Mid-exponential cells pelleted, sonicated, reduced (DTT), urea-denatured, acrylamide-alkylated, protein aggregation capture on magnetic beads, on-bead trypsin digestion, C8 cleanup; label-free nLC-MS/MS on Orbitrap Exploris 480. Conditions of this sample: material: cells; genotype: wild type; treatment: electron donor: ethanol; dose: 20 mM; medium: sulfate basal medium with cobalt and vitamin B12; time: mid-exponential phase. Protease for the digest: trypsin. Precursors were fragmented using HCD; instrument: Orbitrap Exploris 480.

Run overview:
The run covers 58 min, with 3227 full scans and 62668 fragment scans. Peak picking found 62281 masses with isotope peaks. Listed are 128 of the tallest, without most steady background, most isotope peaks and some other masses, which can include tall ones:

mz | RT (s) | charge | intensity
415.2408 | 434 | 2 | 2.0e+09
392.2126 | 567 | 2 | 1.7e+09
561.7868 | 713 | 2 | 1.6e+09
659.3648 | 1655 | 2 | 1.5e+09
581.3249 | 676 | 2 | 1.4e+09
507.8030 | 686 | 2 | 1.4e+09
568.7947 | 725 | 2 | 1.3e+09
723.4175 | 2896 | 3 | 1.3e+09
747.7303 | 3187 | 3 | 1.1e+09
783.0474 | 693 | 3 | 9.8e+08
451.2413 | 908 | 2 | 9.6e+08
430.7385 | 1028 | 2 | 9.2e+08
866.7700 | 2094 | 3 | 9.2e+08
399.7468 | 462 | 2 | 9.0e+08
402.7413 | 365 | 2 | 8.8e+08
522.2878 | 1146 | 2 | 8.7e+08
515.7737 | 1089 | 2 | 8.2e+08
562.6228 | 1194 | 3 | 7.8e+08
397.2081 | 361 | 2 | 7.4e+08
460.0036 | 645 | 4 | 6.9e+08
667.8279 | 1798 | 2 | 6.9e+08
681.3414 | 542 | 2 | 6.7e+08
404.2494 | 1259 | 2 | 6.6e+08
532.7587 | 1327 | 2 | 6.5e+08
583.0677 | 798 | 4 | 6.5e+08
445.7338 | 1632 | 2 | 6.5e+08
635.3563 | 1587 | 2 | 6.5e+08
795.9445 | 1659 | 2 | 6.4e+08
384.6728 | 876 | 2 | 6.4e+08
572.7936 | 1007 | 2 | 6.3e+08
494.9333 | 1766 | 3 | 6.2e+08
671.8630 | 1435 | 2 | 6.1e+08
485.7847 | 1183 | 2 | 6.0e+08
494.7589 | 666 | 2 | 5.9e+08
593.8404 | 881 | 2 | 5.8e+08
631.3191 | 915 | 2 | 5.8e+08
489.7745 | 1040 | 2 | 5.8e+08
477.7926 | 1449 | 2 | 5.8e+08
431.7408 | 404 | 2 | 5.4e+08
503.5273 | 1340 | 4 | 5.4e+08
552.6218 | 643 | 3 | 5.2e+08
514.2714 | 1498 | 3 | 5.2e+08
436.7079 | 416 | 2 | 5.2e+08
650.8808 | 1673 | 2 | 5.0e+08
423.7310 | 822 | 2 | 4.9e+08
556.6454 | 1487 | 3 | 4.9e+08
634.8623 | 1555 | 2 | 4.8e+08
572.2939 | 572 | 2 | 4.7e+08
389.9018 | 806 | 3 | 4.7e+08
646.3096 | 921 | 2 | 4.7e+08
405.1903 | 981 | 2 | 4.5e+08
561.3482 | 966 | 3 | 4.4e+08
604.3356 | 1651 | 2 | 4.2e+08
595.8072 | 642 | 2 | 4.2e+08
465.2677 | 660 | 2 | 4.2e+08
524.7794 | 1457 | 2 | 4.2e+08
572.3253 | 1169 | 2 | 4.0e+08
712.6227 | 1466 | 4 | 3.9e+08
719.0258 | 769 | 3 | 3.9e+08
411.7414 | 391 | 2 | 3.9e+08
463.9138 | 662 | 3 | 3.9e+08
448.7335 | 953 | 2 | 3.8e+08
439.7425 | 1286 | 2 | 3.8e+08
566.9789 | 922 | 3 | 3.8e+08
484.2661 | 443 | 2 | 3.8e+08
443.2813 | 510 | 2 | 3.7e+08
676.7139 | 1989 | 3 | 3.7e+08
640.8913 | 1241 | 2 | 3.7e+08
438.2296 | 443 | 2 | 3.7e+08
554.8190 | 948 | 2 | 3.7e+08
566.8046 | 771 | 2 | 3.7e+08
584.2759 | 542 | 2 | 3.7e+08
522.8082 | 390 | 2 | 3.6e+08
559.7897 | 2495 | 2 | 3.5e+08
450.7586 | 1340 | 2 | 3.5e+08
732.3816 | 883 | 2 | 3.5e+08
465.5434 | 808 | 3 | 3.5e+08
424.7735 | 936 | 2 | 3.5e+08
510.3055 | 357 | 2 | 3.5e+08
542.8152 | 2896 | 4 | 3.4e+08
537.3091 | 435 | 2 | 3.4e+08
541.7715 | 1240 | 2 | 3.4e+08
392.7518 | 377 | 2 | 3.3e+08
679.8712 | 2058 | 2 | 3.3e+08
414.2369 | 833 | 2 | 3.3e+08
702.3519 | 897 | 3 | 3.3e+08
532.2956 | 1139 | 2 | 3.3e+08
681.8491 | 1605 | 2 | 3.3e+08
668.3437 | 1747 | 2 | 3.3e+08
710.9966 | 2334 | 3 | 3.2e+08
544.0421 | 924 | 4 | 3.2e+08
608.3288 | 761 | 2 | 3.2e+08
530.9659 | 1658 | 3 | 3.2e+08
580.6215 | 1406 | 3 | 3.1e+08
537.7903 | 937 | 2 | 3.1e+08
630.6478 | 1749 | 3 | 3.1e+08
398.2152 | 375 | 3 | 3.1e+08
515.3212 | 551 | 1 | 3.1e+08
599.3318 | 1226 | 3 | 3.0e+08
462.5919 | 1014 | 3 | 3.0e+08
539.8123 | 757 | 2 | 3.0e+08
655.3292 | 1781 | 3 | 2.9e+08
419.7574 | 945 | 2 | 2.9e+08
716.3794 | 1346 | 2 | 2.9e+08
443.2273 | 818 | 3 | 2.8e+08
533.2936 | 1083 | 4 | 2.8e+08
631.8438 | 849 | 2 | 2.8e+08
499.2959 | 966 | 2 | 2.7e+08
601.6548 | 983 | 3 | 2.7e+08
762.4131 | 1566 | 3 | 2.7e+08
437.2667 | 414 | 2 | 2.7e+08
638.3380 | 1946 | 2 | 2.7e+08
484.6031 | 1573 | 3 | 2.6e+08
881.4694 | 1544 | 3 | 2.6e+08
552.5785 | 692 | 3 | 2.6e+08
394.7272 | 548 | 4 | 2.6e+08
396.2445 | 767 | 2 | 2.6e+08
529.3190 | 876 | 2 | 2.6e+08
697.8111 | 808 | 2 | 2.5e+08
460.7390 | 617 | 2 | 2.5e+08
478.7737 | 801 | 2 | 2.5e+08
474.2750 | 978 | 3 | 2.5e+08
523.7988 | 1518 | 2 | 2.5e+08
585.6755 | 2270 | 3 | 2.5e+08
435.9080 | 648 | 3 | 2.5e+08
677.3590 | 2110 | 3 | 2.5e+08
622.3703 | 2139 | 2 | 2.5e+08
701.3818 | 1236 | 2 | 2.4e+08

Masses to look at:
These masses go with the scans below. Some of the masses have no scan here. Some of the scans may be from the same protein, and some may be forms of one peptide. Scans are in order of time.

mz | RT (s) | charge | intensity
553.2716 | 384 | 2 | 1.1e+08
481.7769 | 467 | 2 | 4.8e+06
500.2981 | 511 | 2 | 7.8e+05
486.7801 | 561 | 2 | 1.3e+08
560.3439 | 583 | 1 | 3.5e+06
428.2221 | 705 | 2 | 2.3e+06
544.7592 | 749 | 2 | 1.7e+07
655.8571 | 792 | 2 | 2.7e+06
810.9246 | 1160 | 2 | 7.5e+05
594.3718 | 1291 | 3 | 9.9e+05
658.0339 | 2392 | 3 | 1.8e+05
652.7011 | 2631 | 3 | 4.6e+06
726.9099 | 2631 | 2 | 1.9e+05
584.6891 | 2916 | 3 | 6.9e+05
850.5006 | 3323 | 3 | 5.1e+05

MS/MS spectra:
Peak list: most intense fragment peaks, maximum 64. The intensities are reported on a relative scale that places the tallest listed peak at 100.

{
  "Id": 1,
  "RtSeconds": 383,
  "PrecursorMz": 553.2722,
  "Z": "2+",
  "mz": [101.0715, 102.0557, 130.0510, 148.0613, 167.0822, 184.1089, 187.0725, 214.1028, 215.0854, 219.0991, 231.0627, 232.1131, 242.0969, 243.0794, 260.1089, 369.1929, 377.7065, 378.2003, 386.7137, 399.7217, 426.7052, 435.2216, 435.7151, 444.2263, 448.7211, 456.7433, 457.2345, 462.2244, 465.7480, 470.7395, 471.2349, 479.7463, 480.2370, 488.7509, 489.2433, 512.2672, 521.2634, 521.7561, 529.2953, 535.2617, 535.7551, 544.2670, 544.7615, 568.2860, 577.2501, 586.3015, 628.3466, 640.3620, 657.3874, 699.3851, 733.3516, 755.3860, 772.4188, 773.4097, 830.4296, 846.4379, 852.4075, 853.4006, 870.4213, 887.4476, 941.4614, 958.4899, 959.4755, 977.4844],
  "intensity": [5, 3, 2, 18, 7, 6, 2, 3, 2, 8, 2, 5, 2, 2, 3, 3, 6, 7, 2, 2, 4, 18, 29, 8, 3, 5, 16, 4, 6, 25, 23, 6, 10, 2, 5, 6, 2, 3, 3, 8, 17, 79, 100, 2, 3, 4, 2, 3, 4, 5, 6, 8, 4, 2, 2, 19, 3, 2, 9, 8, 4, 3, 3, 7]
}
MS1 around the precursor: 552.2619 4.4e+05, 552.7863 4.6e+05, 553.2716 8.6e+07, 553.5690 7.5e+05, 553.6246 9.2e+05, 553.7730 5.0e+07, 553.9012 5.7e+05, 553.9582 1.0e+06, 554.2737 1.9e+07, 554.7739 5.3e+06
Fragment assignments:
* 101.0715 = a1
* 102.0557 = imm(E)
* 130.0510 = y1-H2O
* 148.0613 = y1
* 187.0725 = int DA
* 219.0991 = y2
* 231.0627 = int DD
* 232.1131 = a2
* 242.0969 = b2-H2O
* 243.0794 = b2-NH3
* 260.1089 = b2
* 377.7065 = b6-H2O++
* 378.2003 = b6-NH3++
* 386.7137 = b6++
* 435.2216 = b7-H2O++
* 435.7151 = b7-NH3++
* 444.2263 = b7++
* 470.7395 = b8-H2O++
* 471.2349 = b8-NH3++
* 479.7463 = b8++
* 480.2370 = y8-H2O++
* 489.2433 = y8++
* 512.2672 = b4-NH3
* 529.2953 = b4
* 544.2670 = precursor-H2O++
* 544.7615 = precursor-NH3++
* 577.2501 = y5
* 640.3620 = b5-NH3
* 657.3874 = b5
* 733.3516 = y6
* 755.3860 = b6-NH3
* 772.4188 = b6
* 846.4379 = y7
* 870.4213 = b7-NH3
* 887.4476 = b7
* 941.4614 = b8-NH3
* 958.4899 = b8
* 959.4755 = y8-H2O
* 977.4844 = y8
ID: QMLRKDDAE
Certainty: 99%

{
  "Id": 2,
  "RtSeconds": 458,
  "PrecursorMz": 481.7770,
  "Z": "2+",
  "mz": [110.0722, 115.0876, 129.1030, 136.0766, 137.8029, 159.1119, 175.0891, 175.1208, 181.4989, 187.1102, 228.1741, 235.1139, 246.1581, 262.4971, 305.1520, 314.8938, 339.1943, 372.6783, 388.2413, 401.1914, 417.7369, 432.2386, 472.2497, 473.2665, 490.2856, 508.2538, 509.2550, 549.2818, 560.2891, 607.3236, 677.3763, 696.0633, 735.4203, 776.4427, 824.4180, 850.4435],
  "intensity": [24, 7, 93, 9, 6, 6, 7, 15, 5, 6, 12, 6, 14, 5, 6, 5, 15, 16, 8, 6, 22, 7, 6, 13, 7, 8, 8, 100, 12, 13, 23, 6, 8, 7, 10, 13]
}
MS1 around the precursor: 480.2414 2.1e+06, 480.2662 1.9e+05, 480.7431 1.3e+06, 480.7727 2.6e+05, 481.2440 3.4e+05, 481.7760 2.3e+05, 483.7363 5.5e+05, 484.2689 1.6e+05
Fragment assignments:
* 136.0766 = imm(Y)
* 159.1119 = a2
* 175.1208 = y1
* 187.1102 = b2
* 339.1943 = y6++
* 432.2386 = y8++
* 473.2665 = precursor-NH3++
* 549.2818 = y5
* 677.3763 = y6
* 776.4427 = y7
ID: VSVKPGYGR
Certainty: 90%

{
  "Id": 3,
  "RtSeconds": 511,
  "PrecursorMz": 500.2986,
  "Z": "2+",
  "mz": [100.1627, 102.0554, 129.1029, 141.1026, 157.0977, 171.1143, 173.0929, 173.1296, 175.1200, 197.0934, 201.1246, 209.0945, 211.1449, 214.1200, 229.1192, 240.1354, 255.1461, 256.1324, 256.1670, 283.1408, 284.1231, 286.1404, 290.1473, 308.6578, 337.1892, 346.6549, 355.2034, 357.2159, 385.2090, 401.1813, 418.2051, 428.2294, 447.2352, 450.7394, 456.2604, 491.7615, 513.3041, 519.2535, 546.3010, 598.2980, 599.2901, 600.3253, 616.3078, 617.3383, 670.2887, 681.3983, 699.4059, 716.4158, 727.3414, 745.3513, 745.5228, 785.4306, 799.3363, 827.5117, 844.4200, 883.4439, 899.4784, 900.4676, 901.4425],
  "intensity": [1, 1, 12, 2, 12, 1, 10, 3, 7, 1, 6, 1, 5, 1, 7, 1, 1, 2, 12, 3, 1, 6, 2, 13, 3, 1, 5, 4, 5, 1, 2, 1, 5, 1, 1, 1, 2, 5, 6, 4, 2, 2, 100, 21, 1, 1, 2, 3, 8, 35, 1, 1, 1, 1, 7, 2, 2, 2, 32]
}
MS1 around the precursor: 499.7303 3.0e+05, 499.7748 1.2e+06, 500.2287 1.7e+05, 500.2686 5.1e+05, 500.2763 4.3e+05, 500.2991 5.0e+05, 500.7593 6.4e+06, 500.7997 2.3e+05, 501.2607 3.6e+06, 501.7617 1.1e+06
Fragment assignments:
* 171.1143 = b2
* 173.0929 = y2
* 286.1404 = b3
* 513.3041 = b5
* 681.3983 = b7-H2O
* 699.4059 = b7
ID: LGDKVSVKPG
Certainty: 80%

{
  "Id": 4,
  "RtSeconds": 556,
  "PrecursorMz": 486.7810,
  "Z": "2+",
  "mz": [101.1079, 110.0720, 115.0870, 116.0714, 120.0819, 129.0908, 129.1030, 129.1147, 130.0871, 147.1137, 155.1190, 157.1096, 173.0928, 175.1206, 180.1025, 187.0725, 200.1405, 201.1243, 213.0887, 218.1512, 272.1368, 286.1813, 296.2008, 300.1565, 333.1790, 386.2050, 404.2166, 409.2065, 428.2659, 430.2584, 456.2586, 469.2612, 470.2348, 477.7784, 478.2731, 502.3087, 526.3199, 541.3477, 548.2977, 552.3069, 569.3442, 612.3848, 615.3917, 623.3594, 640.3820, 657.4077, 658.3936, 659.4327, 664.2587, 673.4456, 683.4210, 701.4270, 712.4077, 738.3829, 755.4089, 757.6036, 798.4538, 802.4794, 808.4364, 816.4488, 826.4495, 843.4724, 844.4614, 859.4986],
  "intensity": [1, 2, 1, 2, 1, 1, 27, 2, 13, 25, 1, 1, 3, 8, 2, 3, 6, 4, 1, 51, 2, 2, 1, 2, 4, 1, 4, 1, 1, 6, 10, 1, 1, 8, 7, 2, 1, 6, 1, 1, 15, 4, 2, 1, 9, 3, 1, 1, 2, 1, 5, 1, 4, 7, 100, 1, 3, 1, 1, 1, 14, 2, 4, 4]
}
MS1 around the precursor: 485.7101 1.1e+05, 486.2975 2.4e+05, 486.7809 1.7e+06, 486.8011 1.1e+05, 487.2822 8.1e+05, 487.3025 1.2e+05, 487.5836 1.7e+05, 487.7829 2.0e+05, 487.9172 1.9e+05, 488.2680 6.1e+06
Fragment assignments:
* 101.1079 = imm(K)
* 129.1030 = y1-H2O
* 129.1147 = a1
* 130.0871 = y1-NH3
* 147.1137 = y1
* 187.0725 = int DA
* 200.1405 = y2-H2O
* 201.1243 = y2-NH3
* 218.1512 = y2
* 272.1368 = b2
* 300.1565 = int DAL
* 333.1790 = y3
* 386.2050 = y4-H2O
* 404.2166 = y4
* 428.2659 = a4
* 456.2586 = b4
* 477.7784 = precursor-H2O++
* 541.3477 = a5
* 569.3442 = b5
* 612.3848 = a6
* 623.3594 = b6-NH3
* 640.3820 = b6
* 701.4270 = y7
* 738.3829 = b7-NH3
* 755.4089 = b7
* 798.4538 = a8
* 808.4364 = b8-H2O
* 816.4488 = y8
* 826.4495 = b8
ID: RDALIADAK
Certainty: 98%

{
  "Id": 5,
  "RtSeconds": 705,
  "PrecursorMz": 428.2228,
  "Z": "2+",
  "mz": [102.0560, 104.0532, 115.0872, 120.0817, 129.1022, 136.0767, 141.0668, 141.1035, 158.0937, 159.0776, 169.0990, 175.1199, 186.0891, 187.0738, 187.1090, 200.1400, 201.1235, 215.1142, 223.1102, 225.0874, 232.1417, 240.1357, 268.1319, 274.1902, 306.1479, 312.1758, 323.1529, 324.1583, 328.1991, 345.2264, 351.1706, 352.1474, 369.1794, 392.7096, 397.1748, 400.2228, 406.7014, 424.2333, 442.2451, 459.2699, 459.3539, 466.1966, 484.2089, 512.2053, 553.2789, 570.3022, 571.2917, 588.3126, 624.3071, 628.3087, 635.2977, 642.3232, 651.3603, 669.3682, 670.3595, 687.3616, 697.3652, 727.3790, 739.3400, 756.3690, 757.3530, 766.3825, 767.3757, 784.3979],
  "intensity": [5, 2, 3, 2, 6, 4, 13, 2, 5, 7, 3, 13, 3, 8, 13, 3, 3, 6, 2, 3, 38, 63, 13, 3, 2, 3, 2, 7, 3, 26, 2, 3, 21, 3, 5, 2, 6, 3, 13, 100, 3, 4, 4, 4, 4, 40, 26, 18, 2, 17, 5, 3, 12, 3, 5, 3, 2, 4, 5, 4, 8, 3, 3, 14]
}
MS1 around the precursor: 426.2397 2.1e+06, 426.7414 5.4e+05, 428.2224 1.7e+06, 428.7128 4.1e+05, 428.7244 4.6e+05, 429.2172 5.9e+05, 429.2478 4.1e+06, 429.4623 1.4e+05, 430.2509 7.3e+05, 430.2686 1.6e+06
Fragment assignments:
* 158.0937 = y1-NH3
* 159.0776 = a2
* 175.1199 = y1
* 187.0738 = b2
* 215.1142 = y2-NH3
* 232.1417 = y2
* 268.1319 = b3-H2O
* 328.1991 = y3-NH3
* 345.2264 = y3
* 369.1794 = a4
* 397.1748 = b4
* 442.2451 = y4-NH3
* 459.2699 = y4
* 553.2789 = y5-NH3
* 570.3022 = y5
* 624.3071 = b6
* 651.3603 = y6-H2O
* 669.3682 = y6
* 766.3825 = y7-H2O
* 767.3757 = y7-NH3
* 784.3979 = y7
ID: ADVE[-18.0106]NLGR
Certainty: 50%
Competing matches: AD[-18.0106]VENLGR (prob. 25%)
Localization is not certain.

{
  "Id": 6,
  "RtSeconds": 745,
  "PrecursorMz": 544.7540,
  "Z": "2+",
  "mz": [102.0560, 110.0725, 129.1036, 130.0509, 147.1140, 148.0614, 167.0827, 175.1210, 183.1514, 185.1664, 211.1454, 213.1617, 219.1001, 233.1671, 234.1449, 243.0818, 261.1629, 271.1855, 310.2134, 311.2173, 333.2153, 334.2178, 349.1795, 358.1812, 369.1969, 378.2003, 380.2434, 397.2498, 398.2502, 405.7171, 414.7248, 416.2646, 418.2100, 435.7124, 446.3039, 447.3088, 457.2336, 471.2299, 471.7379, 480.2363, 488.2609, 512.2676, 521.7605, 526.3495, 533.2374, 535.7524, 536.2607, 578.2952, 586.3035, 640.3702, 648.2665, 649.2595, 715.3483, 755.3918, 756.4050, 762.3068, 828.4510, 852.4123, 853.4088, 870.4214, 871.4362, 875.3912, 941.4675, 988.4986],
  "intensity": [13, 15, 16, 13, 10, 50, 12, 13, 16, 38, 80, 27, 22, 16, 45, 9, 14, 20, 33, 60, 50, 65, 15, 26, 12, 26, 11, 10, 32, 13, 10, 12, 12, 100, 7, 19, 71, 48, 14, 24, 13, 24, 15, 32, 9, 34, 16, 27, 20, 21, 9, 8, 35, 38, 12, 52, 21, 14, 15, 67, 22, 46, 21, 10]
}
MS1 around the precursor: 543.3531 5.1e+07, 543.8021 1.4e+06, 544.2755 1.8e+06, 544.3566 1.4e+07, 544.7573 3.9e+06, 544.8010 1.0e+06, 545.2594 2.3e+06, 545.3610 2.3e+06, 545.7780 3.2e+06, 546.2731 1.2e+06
Compared with scan 1, this peptide measures about 17.04 Da lighter. The peaks in common include that scan's y1 and y2. Moved by the same mass, divided by the ion's charge: that scan's b4 to 512.2676, b6 to 755.3918, b6++ to 378.2003, b7 to 870.4214, b7++ to 435.7124.
Fragment assignments:
* 102.0560 = imm(E)
* 130.0509 = y1-H2O
* 148.0614 = y1
* 219.1001 = y2
* 243.0818 = b2
* 358.1812 = y6-H2O++
* 369.1969 = b6-H2O++
* 378.2003 = b6++
* 414.7248 = y7-H2O++
* 435.7124 = b7++
* 471.2299 = b8++
* 480.2363 = y8-H2O++
* 512.2676 = b4
* 535.7524 = precursor-H2O++
* 640.3702 = b5
* 715.3483 = y6-H2O
* 755.3918 = b6
* 852.4123 = b7-H2O
* 853.4088 = b7-NH3
* 870.4214 = b7
* 941.4675 = b8
ID: [-17.0265]-QMLRKDDAE
Certainty: 90%

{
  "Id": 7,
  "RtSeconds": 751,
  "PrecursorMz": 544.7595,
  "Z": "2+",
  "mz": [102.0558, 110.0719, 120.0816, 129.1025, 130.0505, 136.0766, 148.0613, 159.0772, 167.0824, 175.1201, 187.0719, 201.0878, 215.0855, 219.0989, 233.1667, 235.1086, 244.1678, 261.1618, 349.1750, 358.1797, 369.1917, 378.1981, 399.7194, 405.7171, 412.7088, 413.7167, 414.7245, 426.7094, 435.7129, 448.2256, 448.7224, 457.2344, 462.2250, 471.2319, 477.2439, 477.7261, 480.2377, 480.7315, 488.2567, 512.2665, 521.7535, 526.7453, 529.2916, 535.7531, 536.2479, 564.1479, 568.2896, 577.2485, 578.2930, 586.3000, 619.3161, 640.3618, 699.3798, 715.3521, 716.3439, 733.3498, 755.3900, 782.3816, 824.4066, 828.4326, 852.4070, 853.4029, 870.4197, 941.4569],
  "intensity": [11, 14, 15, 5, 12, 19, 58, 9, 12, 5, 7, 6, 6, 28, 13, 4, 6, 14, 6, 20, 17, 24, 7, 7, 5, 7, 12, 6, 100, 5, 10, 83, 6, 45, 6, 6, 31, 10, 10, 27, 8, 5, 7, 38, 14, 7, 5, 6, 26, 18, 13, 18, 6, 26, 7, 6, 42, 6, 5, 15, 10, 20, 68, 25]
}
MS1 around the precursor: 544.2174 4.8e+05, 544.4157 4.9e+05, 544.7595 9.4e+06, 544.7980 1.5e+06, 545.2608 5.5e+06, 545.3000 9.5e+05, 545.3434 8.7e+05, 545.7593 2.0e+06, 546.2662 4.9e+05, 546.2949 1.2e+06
Same precursor as scan 6 and at about the same time. The peaks in common include scan 6's b6, b6++, b7, b7++, b8, b8++, y1 and y2.
Fragment assignments:
* 102.0558 = imm(E)
* 130.0505 = y1-H2O
* 148.0613 = y1
* 159.0772 = int DA-CO
* 187.0719 = int DA
* 201.0878 = y2-H2O
* 215.0855 = a2
* 219.0989 = y2
* 369.1917 = b6-H2O++
* 378.1981 = b6++
* 426.7094 = b7-H2O++
* 435.7129 = b7++
* 462.2250 = b8-H2O++
* 471.2319 = b8++
* 480.2377 = y8-H2O++
* 480.7315 = y8-NH3++
* 512.2665 = b4
* 535.7531 = precursor-H2O++
* 536.2479 = precursor-NH3++
* 577.2485 = y5
* 640.3618 = b5
* 733.3498 = y6
* 755.3900 = b6
* 828.4326 = y7-H2O
* 852.4070 = b7-H2O
* 870.4197 = b7
* 941.4569 = b8
ID: [-17.0265]-QMLRKDDAE
Certainty: 99%

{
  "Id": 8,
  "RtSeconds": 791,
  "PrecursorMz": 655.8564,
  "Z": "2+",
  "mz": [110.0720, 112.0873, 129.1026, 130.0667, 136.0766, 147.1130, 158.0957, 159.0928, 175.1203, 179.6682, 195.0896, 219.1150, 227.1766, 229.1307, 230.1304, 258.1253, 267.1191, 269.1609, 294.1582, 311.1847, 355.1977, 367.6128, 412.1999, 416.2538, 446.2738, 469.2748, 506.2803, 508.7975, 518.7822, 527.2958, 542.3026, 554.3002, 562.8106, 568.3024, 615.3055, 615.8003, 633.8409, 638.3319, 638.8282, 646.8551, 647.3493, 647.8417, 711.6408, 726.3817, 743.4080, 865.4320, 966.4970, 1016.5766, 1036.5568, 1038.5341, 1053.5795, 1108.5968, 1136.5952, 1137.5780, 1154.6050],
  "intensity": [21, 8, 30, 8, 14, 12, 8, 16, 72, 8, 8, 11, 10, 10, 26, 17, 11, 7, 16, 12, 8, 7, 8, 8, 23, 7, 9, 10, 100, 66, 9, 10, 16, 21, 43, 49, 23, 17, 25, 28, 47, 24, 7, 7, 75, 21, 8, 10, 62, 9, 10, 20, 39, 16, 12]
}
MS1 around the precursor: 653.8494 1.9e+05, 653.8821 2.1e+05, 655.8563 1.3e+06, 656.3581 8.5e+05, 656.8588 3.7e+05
Fragment assignments:
* 112.0873 = imm(R-NH3)
* 159.0928 = imm(W)
* 175.1203 = y1
* 229.1307 = y2-NH3
* 230.1304 = a2
* 258.1253 = b2
* 311.1847 = int PGR
* 412.1999 = b4
* 446.2738 = y4
* 518.7822 = y10-NH3++
* 527.2958 = y10++
* 554.3002 = y11-NH3++
* 562.8106 = y11++
* 568.3024 = b5
* 646.8551 = precursor-H2O++
* 647.3493 = precursor-NH3++
* 726.3817 = y7-NH3
* 743.4080 = y7
* 865.4320 = b8
* 966.4970 = b9
* 1036.5568 = y10-NH3
* 1053.5795 = y10
* 1108.5968 = a11
* 1136.5952 = b11
ID: WAPGRPAETVAR
Certainty: 99%

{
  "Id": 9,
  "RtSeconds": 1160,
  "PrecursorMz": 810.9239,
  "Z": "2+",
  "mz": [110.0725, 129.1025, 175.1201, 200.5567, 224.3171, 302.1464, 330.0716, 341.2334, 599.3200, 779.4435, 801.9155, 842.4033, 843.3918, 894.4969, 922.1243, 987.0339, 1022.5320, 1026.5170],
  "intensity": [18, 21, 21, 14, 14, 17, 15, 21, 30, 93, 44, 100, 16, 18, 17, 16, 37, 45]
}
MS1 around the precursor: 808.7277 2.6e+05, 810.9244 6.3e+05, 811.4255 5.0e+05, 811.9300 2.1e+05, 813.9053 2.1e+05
Fragment assignments:
* 175.1201 = y1
* 302.1464 = y3-NH3
* 341.2334 = b3
* 599.3200 = b5
* 779.4435 = y7
* 801.9155 = precursor-H2O++
* 842.4033 = b8
* 1022.5320 = y10
* 1026.5170 = b10
ID: IAREEGADAIYLGSR
Certainty: 90%

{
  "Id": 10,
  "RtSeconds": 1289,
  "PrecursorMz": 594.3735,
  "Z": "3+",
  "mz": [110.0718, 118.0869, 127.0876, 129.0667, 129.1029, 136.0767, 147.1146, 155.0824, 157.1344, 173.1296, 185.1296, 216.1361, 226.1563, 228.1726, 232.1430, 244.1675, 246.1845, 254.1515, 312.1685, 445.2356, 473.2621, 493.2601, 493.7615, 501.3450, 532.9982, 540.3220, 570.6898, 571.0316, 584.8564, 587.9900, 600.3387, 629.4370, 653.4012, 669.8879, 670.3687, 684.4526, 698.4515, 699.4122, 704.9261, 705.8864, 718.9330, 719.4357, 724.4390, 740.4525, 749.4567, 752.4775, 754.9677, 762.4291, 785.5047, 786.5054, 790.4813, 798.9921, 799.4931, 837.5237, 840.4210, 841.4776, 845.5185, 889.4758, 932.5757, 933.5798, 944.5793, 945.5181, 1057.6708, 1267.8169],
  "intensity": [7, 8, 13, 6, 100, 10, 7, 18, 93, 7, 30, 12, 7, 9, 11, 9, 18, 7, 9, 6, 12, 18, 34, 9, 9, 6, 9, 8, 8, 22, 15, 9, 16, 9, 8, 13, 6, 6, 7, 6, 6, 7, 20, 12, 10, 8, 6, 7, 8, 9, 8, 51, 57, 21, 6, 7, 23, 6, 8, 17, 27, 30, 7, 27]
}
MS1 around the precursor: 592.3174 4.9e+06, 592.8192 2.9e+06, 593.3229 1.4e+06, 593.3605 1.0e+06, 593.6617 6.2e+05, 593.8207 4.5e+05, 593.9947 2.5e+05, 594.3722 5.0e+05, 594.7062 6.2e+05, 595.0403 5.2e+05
Fragment assignments:
* 129.1029 = y1-H2O
* 147.1146 = y1
* 157.1344 = a2
* 173.1296 = y3++
* 185.1296 = b2
* 228.1726 = y2-H2O
* 246.1845 = y2
* 501.3450 = y4
* 532.9982 = y15+++
* 570.6898 = y16+++
* 629.4370 = y5
* 698.4515 = y12++
* 718.9330 = b14++
* 719.4357 = b14++ isotope
* 724.4390 = b8
* 790.4813 = y15-NH3++
* 798.9921 = y15++
* 799.4931 = y15++ isotope
* 837.5237 = b9
* 845.5185 = y7
* 944.5793 = y8
* 1057.6708 = y9
* 1267.8169 = y11
ID: ALGGSKPLIVTDKRVVK
Certainty: 75%

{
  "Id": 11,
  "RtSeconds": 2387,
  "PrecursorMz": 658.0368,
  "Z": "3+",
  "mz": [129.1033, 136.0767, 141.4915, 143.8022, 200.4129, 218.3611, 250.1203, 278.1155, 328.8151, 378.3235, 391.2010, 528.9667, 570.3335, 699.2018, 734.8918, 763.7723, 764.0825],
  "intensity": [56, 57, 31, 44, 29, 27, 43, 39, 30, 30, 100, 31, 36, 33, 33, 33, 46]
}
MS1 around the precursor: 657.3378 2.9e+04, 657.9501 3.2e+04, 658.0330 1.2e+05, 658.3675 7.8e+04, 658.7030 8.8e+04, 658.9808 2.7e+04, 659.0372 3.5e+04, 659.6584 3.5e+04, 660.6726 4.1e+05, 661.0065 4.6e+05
Fragment assignments:
* 136.0767 = imm(Y)
* 250.1203 = a2
* 278.1155 = b2
* 391.2010 = b3
* 570.3335 = y5
* 734.8918 = y14++
ID: NYLIPQGLAM[+15.9949]LATPANLR
Certainty: 60%

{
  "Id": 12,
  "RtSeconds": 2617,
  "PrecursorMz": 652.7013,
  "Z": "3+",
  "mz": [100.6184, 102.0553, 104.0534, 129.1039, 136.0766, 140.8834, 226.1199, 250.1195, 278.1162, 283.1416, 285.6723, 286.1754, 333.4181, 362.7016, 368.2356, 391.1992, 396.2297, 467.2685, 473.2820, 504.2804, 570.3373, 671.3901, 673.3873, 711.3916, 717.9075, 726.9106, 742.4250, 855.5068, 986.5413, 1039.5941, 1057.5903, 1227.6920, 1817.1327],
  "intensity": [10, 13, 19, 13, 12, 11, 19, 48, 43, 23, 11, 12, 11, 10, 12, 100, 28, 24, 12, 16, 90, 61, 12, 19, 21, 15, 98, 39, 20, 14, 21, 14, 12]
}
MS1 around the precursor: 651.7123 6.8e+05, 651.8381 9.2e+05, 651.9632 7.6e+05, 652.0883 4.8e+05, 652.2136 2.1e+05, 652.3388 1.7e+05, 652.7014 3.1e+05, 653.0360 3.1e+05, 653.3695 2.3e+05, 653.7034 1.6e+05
Fragment assignments:
* 104.0534 = imm(M)
* 136.0766 = imm(Y)
* 226.1199 = int PQ
* 250.1195 = a2
* 278.1162 = b2
* 283.1416 = int PQG
* 285.6723 = y5++
* 286.1754 = int LAT
* 362.7016 = y7-H2O++
* 391.1992 = b3
* 473.2820 = y4
* 504.2804 = b4
* 570.3373 = y5
* 671.3901 = y6
* 711.3916 = b6-H2O
* 717.9075 = y14-H2O++
* 726.9106 = y14++
* 742.4250 = y7
* 855.5068 = y8
* 986.5413 = y9
* 1057.5903 = y10
* 1227.6920 = y12
ID: NYLIPQGLAMLATPANLR
Certainty: 99%

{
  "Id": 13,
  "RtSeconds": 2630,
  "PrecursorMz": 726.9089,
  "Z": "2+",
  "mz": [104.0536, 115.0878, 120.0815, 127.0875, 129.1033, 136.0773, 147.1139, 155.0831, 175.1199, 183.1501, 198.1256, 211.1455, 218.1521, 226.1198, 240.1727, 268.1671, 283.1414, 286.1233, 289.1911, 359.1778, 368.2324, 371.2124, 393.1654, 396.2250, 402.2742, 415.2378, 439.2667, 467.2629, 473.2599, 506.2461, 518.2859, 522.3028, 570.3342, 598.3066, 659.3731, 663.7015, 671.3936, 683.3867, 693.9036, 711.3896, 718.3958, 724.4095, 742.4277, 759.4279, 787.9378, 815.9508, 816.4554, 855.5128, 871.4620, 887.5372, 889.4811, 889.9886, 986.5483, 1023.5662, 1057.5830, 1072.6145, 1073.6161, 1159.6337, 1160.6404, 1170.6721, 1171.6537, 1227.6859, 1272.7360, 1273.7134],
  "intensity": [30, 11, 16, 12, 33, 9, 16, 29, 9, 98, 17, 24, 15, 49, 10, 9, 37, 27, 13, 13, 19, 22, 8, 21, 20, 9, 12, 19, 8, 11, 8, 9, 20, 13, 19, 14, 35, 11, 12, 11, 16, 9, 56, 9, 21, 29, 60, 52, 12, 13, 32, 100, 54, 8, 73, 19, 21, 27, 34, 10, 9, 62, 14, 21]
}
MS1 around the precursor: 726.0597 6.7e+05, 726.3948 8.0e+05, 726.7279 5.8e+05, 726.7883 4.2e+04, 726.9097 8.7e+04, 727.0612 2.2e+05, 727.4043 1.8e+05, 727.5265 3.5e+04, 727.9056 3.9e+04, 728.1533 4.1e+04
Relative to scan 12, this peptide measures about 503.28 Da lighter. The two peak together, so the shorter may have broken off the longer in the ion source. Shared peaks include scan 12's y5, y6, y7, y8, y9, y10 and y12.
Fragment assignments:
* 104.0536 = imm(M)
* 175.1199 = y1
* 198.1256 = a2
* 226.1198 = b2
* 283.1414 = b3
* 368.2324 = a4
* 396.2250 = b4
* 439.2667 = a5
* 467.2629 = b5
* 570.3342 = y5
* 598.3066 = b6
* 671.3936 = y6
* 711.3896 = b7
* 718.3958 = precursor-NH3++
* 724.4095 = y7-H2O
* 742.4277 = y7
* 855.5128 = y8
* 986.5483 = y9
* 1057.5830 = y10
* 1170.6721 = y11
* 1227.6859 = y12
ID: PQGLAMLATPANLR
Certainty: 99%

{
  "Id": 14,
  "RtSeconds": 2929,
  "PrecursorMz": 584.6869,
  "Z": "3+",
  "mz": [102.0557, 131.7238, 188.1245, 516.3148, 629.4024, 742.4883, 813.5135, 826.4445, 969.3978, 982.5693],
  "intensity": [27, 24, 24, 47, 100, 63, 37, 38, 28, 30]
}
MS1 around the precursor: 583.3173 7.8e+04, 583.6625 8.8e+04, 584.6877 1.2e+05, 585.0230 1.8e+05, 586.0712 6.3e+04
Fragment assignments:
* 102.0557 = imm(E)
* 516.3148 = y4
* 629.4024 = y5
* 742.4883 = y6
* 813.5135 = y7
* 826.4445 = b8
ID: GLADRLAEIAIIIEVR
Certainty: 90%

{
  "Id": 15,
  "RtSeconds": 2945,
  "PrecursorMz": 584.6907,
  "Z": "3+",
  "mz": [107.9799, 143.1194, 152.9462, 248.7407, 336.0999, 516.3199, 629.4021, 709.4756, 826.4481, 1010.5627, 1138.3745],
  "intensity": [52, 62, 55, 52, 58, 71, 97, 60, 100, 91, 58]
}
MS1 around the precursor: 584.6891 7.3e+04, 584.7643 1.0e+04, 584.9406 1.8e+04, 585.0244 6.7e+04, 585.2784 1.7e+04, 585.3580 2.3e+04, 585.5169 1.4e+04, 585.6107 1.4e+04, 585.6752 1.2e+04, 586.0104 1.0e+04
The same precursor as scan 14 and at about the same time. Recurring here: scan 14's b8, y4 and y5.
Fragment assignments:
* 143.1194 = a2
* 516.3199 = y4
* 629.4021 = y5
* 826.4481 = b8
* 1010.5627 = b10
ID: GLADRLAEIAIIIEVR
Certainty: 90%

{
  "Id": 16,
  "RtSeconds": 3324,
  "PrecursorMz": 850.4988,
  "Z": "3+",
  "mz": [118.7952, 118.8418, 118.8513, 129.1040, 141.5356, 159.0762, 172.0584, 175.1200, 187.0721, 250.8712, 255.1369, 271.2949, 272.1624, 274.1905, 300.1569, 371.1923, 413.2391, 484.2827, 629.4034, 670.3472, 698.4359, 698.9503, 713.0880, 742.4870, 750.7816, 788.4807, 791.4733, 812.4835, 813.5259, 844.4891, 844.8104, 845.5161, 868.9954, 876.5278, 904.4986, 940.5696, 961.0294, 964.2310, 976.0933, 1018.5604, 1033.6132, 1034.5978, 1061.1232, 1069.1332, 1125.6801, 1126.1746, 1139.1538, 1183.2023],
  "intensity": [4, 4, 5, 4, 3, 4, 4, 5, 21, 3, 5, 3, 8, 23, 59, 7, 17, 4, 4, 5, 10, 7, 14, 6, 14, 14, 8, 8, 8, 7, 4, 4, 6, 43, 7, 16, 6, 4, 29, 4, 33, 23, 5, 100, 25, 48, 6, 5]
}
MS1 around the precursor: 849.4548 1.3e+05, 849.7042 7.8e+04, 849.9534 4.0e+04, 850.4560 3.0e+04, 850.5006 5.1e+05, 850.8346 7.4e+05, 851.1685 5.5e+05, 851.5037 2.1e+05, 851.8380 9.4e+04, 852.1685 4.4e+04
Relative to scan 14, the neutral mass is about 797.44 Da heavier. Shared peaks include scan 14's y5, y6 and y7.
Fragment assignments:
* 159.0762 = a2
* 175.1200 = y1
* 187.0721 = b2
* 272.1624 = a3
* 274.1905 = y2
* 300.1569 = b3
* 371.1923 = int IADA
* 413.2391 = b4
* 484.2827 = b5
* 629.4034 = y5
* 670.3472 = b7
* 698.4359 = y12++
* 742.4870 = y6
* 750.7816 = y21+++
* 788.4807 = y22+++
* 791.4733 = y14++
* 813.5259 = y7
* 844.4891 = precursor-H2O+++
* 844.8104 = precursor-NH3+++
* 868.9954 = b17++
* 876.5278 = y16++
* 904.4986 = b18++
* 940.5696 = y17++
* 961.0294 = b19++
* 976.0933 = y18++
* 1033.6132 = y19++
* 1069.1332 = y20++
* 1125.6801 = y21++
* 1126.1746 = y21++ isotope
ID: DALIADAKGLADRLAEIAIIIEVR
Certainty: 99%

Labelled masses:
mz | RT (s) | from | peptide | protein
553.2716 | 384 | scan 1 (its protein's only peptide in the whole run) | QMLRKDDAE | rpmF (rests on one peptide)
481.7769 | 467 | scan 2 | VSVKPGYGR | rplI
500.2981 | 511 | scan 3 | LGDKVSVKPG (uncertain) | rplI, if the peptide is right
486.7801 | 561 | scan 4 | RDALIADAK | rplI
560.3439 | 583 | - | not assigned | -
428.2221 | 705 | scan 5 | ADVE[-18.0106]NLGR (uncertain) | rplI, if the peptide is right
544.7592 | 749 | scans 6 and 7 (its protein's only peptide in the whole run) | [-17.0265]-QMLRKDDAE | rpmF (rests on one peptide)
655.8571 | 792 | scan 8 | WAPGRPAETVAR | Universal stress protein (A0A4P6HQ86)
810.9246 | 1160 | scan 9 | IAREEGADAIYLGSR | Universal stress protein (A0A4P6HQ86)
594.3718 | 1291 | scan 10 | ALGGSKPLIVTDKRVVK (uncertain) | -
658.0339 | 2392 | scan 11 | NYLIPQGLAM[+15.9949]LATPANLR (uncertain) | rplI, if the peptide is right
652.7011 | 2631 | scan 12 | NYLIPQGLAMLATPANLR | rplI
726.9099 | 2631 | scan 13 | PQGLAMLATPANLR | rplI
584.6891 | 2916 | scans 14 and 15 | GLADRLAEIAIIIEVR | rplI
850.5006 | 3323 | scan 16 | DALIADAKGLADRLAEIAIIIEVR | rplI

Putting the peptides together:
- Scans 2, 4, 12, 13, 14, 15 and 16: 6 peptides of Large ribosomal subunit protein bL9 (rplI, A0A4P6HLC9, Solidesulfovibrio carbinolicus). These scans cover residues 19-45 and 58-82 of its 177 residues. Scans 3, 5 and 11 may belong here too.
- Scans 8 and 9: 2 peptides of Universal stress protein (C3Y92_17145, A0A4P6HQ86, Solidesulfovibrio carbinolicus). These scans cover residues 84-110 of its 139 residues.